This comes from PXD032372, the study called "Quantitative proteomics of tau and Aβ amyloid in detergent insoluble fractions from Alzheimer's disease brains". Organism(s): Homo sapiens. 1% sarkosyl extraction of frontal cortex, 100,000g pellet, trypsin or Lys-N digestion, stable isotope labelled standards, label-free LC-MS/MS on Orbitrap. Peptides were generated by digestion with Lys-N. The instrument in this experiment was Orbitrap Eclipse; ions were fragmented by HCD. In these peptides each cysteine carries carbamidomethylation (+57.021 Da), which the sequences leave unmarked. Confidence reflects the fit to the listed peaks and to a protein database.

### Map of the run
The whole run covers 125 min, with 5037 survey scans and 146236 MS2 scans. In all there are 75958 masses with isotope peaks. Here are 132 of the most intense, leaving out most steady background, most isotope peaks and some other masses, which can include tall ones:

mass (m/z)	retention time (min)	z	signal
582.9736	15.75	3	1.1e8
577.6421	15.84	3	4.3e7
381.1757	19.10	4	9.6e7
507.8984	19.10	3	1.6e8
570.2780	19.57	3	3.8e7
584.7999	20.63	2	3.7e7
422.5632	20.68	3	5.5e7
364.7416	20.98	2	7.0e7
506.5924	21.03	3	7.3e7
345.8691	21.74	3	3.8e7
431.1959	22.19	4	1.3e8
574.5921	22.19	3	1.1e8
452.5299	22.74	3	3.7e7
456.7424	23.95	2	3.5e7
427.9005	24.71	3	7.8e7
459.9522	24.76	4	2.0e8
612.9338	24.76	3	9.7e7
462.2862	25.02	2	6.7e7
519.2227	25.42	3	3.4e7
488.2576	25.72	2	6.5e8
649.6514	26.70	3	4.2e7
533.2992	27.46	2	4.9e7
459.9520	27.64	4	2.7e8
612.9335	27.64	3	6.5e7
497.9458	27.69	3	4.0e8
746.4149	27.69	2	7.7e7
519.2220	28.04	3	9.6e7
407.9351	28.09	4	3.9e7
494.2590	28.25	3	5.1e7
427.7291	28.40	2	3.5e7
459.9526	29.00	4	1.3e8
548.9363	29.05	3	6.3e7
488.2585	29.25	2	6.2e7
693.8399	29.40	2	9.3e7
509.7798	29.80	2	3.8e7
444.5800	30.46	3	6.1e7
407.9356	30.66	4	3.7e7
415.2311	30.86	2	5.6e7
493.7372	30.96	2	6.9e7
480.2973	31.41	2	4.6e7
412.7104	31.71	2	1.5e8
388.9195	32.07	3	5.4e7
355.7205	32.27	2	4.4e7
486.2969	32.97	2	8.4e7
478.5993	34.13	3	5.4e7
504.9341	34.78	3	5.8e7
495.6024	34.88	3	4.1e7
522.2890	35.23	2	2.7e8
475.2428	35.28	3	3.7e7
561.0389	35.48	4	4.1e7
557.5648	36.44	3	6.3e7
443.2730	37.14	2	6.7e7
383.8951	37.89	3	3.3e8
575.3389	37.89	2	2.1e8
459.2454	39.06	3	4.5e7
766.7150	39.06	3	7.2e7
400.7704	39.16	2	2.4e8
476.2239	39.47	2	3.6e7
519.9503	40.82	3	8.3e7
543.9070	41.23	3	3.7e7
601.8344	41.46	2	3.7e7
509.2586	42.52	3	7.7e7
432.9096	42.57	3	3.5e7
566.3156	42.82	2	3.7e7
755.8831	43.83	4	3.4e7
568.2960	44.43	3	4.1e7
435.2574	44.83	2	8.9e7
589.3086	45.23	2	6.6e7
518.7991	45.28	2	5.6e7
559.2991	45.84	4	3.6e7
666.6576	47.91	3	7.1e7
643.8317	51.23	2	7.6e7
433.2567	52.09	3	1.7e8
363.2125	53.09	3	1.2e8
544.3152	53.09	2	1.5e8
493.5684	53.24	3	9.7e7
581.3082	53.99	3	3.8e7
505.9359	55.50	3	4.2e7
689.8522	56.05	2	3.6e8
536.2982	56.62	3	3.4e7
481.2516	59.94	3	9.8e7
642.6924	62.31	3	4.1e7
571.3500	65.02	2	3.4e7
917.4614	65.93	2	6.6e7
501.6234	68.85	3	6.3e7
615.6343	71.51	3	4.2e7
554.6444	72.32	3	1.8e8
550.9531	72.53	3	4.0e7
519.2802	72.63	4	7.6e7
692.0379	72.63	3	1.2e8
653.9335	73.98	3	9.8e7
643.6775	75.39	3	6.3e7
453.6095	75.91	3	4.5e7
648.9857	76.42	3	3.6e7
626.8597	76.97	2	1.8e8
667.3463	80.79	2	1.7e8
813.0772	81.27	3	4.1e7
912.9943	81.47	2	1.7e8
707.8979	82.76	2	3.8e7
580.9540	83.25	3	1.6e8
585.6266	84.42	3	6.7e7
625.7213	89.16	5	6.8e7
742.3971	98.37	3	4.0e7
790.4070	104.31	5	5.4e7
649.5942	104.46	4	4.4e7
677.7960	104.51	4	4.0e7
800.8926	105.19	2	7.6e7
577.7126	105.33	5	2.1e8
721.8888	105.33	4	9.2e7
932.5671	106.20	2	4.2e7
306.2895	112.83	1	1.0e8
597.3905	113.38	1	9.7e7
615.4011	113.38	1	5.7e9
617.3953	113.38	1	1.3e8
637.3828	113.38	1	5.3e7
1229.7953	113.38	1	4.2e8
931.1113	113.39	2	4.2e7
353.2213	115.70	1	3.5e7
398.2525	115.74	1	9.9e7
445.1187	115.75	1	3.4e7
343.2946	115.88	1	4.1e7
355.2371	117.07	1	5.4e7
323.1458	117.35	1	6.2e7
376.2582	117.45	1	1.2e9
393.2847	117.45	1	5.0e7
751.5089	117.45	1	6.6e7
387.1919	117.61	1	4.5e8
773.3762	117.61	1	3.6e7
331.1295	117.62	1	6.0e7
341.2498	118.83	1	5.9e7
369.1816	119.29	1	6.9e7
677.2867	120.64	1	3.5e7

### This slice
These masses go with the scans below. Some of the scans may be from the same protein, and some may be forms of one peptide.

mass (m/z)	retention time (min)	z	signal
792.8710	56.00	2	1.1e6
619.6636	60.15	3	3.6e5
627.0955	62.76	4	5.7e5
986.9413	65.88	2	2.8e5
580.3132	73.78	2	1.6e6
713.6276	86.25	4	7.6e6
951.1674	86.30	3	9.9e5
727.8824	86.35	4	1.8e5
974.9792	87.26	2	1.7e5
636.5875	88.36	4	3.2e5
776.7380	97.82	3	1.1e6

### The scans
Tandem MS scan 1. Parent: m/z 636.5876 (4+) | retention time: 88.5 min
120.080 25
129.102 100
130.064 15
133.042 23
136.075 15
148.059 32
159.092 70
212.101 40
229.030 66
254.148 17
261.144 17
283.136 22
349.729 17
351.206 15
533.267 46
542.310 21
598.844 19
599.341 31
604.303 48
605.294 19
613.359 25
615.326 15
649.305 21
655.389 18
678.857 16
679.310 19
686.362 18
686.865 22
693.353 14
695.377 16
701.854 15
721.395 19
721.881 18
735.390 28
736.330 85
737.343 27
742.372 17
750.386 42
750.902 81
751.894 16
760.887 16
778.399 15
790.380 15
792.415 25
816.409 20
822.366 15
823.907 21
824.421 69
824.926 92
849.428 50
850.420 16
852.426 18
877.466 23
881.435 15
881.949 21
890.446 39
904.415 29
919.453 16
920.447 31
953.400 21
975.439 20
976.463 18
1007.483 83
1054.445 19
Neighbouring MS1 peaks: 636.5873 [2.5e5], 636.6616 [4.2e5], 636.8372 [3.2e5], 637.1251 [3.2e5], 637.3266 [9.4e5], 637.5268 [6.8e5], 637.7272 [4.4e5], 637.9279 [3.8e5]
Labelled peaks:
ion	m/z
Imm-C(cam)	133.04
Imm-W	159.09
y(6)	533.27
b(10)(2+)	542.31
b(11)(2+)	598.84
y(7)	604.30
b(12)(2+)	655.39
y(8)	790.38
y(17)(2+)	823.91
b(17)(2+)	877.47
y(10)	904.42
Likeliest peptide: KLLGEEKVDAILCVAGGWAGGNAKS
Match probability: 90%

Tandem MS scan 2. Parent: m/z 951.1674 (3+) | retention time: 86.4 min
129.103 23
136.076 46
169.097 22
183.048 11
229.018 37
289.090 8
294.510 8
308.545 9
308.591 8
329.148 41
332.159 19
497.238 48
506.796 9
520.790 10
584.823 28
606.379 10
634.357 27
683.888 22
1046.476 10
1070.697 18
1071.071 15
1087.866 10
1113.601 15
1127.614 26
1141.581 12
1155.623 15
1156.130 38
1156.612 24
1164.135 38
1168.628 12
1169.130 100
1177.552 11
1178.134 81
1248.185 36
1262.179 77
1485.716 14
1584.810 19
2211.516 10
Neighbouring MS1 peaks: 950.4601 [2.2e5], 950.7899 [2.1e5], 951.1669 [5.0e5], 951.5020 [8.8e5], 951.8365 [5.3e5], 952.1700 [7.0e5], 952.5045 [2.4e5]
Labelled peaks:
ion	m/z
Imm-Y	136.08
int PA	169.10
y(2)	329.15
int PAY	332.16
y(4)	497.24
b(10)(2+)	520.79
b(11)(2+)	584.82
b(12)(2+)	634.36
b(13)(2+)	683.89
b(20)(2+)	1071.07
b(21)(2+)	1127.61
b(11)	1168.63
b(22)-H2O(2+)	1169.13
b(22)(2+)	1178.13
b(24)(2+)	1262.18
y(13)	1485.72
y(14)	1584.81
Likeliest peptide: KNRPSSGSLIQVVTTEGRTELTPAYF
Match probability: 90%

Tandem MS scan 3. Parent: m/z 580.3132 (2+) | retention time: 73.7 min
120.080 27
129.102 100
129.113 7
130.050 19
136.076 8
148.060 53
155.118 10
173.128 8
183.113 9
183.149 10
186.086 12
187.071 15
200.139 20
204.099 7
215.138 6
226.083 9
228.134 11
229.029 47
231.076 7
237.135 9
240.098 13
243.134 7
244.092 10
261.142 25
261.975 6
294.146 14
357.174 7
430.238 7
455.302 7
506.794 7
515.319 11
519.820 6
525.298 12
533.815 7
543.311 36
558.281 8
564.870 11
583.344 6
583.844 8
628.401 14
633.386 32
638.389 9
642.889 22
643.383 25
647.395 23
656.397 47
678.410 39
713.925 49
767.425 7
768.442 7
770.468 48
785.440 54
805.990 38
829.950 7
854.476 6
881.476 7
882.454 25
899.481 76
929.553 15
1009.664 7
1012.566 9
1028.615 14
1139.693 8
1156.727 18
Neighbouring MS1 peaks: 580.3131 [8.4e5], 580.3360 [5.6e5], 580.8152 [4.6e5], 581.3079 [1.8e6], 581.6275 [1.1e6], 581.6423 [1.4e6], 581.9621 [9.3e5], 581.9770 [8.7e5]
Labelled peaks:
ion	m/z
y(1)-H2O	130.05
y(1)	148.06
y(2)-H2O	243.13
y(2)	261.14
y(3)-H2O	357.17
a(5)	515.32
b(5)-H2O	525.30
b(5)	543.31
a(6)	628.40
b(6)-H2O	638.39
b(6)	656.40
b(7)-H2O	767.43
b(7)	785.44
b(8)-H2O	881.48
b(8)-NH3	882.45
b(8)	899.48
b(9)	1012.57
Likeliest peptide: KVDSLLENLE
Match probability: 99%

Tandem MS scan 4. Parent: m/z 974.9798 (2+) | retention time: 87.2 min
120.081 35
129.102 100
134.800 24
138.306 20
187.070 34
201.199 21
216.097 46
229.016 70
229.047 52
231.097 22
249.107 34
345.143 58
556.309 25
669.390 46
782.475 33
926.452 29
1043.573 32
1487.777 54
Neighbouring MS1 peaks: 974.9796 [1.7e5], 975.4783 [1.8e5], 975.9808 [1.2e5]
Labelled peaks:
ion	m/z
Imm-F	120.08
y(2)-H2O	231.10
y(2)	249.11
y(3)-H2O	345.14
b(5)	556.31
b(6)	669.39
b(7)	782.48
Likeliest peptide: KVNVDIINFGEEEVNTE
Match probability: 90%

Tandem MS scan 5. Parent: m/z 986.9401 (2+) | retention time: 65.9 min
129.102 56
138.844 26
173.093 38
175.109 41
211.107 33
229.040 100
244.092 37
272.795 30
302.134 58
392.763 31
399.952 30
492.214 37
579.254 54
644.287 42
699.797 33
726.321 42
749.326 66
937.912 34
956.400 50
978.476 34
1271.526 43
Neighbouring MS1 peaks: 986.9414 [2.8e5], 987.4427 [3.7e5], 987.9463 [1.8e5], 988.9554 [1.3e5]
Labelled peaks:
ion	m/z
y(2)	175.11
int TAE	302.13
b(4)	492.21
b(5)	579.25
b(12)(2+)	699.80
b(6)	726.32
b(13)(2+)	749.33
b(8)	956.40
Likeliest peptide: KM(ox)TDSFTEQADQVTAEVG
Match probability: 90%

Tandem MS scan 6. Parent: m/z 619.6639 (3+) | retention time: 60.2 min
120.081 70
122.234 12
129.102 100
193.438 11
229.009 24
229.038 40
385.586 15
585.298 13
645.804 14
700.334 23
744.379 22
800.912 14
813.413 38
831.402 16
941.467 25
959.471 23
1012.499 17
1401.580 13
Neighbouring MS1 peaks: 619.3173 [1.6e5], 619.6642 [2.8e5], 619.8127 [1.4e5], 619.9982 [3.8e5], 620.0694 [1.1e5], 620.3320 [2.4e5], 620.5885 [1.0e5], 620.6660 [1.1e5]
Labelled peaks:
ion	m/z
b(2)-H2O(2+)	120.08
y(4)	585.30
y(5)	700.33
y(12)(2+)	744.38
y(13)(2+)	800.91
y(6)	813.41
y(7)	941.47
y(8)	1012.50
Likeliest peptide: KQITFLNAQIDRHCL
Match probability: 90%

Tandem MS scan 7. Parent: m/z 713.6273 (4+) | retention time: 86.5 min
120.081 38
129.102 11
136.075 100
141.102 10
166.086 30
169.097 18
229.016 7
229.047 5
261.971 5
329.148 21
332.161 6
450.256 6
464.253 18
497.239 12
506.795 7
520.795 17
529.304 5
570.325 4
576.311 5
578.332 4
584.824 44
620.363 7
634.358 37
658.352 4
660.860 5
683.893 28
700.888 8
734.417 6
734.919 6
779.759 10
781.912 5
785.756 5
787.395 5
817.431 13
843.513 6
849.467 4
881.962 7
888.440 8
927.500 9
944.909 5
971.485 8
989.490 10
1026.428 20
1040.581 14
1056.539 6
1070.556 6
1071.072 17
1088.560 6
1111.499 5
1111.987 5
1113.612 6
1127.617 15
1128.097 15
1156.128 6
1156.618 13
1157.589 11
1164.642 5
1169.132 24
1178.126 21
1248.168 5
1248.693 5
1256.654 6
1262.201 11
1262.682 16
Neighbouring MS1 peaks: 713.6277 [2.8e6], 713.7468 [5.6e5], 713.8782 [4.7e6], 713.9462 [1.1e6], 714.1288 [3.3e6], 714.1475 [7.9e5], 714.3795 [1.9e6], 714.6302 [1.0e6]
Same neutral mass as scan 2, at another charge and at about the same time. Recurring here: that scan's b(11)(2+), b(12)(2+), b(13)(2+), b(20)(2+), b(21)(2+), b(22)(2+), y(2) and y(4).
Labelled peaks:
ion	m/z
Imm-F	120.08
Imm-Y	136.08
int PA-CO	141.10
y(1)	166.09
int PA	169.10
y(2)	329.15
int PAY	332.16
b(9)(2+)	464.25
y(4)	497.24
b(10)(2+)	520.80
b(11)-NH3(2+)	576.31
b(11)(2+)	584.82
b(12)(2+)	634.36
b(13)(2+)	683.89
b(14)(2+)	734.42
b(14)(2+) M+1	734.92
b(22)(3+)	785.76
b(16)(2+)	849.47
b(9)	927.50
b(10)	1040.58
b(20)(2+)	1071.07
b(21)(2+)	1127.62
b(22)-H2O(2+)	1169.13
b(22)(2+)	1178.13
Likeliest peptide: KNRPSSGSLIQVVTTEGRTELTPAYF
Match probability: 90%

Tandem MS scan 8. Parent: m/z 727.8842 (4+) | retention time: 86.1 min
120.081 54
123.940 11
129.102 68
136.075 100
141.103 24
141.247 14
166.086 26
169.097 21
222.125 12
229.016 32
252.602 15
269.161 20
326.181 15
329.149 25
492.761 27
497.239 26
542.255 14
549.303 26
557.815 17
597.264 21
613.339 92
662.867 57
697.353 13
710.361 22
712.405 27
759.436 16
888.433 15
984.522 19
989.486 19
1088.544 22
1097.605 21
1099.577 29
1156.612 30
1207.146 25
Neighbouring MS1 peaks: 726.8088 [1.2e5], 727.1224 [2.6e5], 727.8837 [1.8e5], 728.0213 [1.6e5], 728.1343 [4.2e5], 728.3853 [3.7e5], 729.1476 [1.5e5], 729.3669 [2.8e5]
Labelled peaks: no assignments
Likeliest peptide: none found

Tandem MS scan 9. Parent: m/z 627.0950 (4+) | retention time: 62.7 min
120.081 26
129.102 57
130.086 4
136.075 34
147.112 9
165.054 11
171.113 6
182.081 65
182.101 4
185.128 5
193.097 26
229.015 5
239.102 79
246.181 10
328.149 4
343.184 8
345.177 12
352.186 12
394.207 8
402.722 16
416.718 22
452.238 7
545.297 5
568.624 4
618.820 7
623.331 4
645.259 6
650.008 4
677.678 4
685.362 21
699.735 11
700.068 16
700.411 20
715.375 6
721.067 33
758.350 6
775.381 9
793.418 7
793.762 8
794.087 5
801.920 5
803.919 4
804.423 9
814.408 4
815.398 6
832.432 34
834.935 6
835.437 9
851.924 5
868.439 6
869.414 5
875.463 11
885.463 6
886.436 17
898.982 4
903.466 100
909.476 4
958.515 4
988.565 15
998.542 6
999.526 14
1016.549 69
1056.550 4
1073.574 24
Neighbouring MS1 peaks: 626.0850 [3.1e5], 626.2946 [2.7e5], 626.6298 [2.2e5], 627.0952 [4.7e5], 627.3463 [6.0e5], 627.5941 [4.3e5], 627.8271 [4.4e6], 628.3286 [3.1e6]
Labelled peaks:
ion	m/z
Imm-F	120.08
y(1)-H2O	129.10
y(1)-NH3	130.09
y(1)	147.11
y(2)	246.18
b(3)-NH3	328.15
b(6)(2+)	343.18
b(3)	345.18
b(6)	685.36
y(19)(3+)	721.07
b(15)-NH3(2+)	851.92
Likeliest peptide: KTDPRSM(ox)NSRVFIGNLNTLVVK
Match probability: 60%
Alternatives: anything else (prob. 40%)
Likely interfering peptide: KLSQNNFALGY (2+, m/z 627.83): y(1) 182.08, y(2) 239.10, y(3) 352.19, b(7) 832.43, b(8) 903.47, b(9) 1016.55, b(10) 1073.57

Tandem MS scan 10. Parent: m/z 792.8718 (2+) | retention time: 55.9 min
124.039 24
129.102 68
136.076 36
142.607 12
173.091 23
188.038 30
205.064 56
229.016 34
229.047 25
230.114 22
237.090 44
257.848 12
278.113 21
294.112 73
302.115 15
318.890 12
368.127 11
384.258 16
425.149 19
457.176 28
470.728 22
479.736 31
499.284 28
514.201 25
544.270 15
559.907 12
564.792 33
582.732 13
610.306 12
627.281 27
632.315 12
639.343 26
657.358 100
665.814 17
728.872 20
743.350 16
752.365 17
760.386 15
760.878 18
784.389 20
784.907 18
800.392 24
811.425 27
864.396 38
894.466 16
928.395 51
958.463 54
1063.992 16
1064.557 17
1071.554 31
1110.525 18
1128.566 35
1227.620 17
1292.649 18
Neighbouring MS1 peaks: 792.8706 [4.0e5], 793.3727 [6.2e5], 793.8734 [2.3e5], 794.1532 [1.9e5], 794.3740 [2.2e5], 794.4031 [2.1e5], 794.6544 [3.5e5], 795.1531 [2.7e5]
Labelled peaks:
ion	m/z
Imm-Y	136.08
y(2)-CH4SO	173.09
int GM(ox)	205.06
y(3)-CH4SO	230.11
y(2)	237.09
int GYG	278.11
y(3)	294.11
int PGM(ox)	302.12
int YGM(ox)	368.13
b(4)	384.26
int GYGM(ox)	425.15
y(4)	457.18
b(10)-H2O(2+)	470.73
b(10)(2+)	479.74
b(5)	499.28
y(5)	514.20
b(12)(2+)	564.79
y(6)	627.28
b(7)-H2O	639.34
b(7)	657.36
b(14)-H2O(2+)	665.81
parent-CH4SO(2+)	760.88
b(9)	811.43
y(9)-CH4SO	864.40
b(10)-CH4SO	894.47
y(9)	928.40
b(10)	958.46
b(11)	1071.55
b(12)	1128.57
Likeliest peptide: KAALDGTPGM(ox)IGYGM(ox)A
Match probability: 99%

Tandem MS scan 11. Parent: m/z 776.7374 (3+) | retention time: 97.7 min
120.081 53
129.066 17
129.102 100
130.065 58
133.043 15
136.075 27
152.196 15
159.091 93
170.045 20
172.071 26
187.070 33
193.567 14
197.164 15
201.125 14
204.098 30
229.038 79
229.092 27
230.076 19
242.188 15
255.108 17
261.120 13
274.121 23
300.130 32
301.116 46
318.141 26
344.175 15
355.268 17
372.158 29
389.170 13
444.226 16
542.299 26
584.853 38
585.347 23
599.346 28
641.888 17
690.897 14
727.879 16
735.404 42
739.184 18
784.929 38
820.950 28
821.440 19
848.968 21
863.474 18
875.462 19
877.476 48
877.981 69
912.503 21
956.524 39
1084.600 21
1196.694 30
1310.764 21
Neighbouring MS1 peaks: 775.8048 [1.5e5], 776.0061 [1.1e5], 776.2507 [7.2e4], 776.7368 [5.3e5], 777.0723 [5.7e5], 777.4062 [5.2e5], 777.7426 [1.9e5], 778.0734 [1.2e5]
Relative to scan 1, the neutral mass is about 215.13 Da lighter. Shared peaks include that scan's b(10)(2+) and b(17)(2+). Moved by the same mass: scan 1's y(6) to 318.14 (y(4) here), y(7) to 389.17 (y(5) here).
Labelled peaks:
ion	m/z
Imm-C(cam)	133.04
Imm-W	159.09
y(2)-NH3	187.07
y(2)	204.10
int GGN	229.09
b(2)	242.19
y(3)	261.12
y(4)-H2O	300.13
y(4)-NH3	301.12
y(4)	318.14
b(3)	355.27
y(5)-NH3	372.16
y(5)	389.17
int LCVA	444.23
b(10)(2+)	542.30
b(13)(2+)	735.40
b(14)(2+)	784.93
b(16)(2+)	848.97
b(17)(2+)	877.48
b(17)(2+) M+1	877.98
b(11)	1196.69
Likeliest peptide: KLLGEEKVDAILCVAGGWAGGNA
Match probability: 99%

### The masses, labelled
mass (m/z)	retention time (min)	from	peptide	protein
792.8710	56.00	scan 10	KAALDGTPGM(ox)IGYGM(ox)A	QDPR
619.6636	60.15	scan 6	KQITFLNAQIDRHCL	RGS6
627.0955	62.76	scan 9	KTDPRSM(ox)NSRVFIGNLNTLVVK (uncertain)	HNRNPC, if the peptide is right
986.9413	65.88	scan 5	KM(ox)TDSFTEQADQVTAEVG	QDPR
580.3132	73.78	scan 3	KVDSLLENLE	HNRNPC (or a close relative)
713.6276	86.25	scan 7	KNRPSSGSLIQVVTTEGRTELTPAYF	QDPR
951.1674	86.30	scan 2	KNRPSSGSLIQVVTTEGRTELTPAYF	QDPR
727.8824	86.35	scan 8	unknown	-
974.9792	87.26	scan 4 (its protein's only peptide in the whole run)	KVNVDIINFGEEEVNTE	PIPSL (or a close relative) (rests on one peptide)
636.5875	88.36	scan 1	KLLGEEKVDAILCVAGGWAGGNAKS	QDPR
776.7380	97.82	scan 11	KLLGEEKVDAILCVAGGWAGGNA	QDPR

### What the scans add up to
- Scans 1, 2, 5, 7, 10 and 11: 5 peptides of Dihydropteridine reductase (QDPR, P09417). These scans cover residues 55-97, 138-153 and 219-244 of its 244 residues.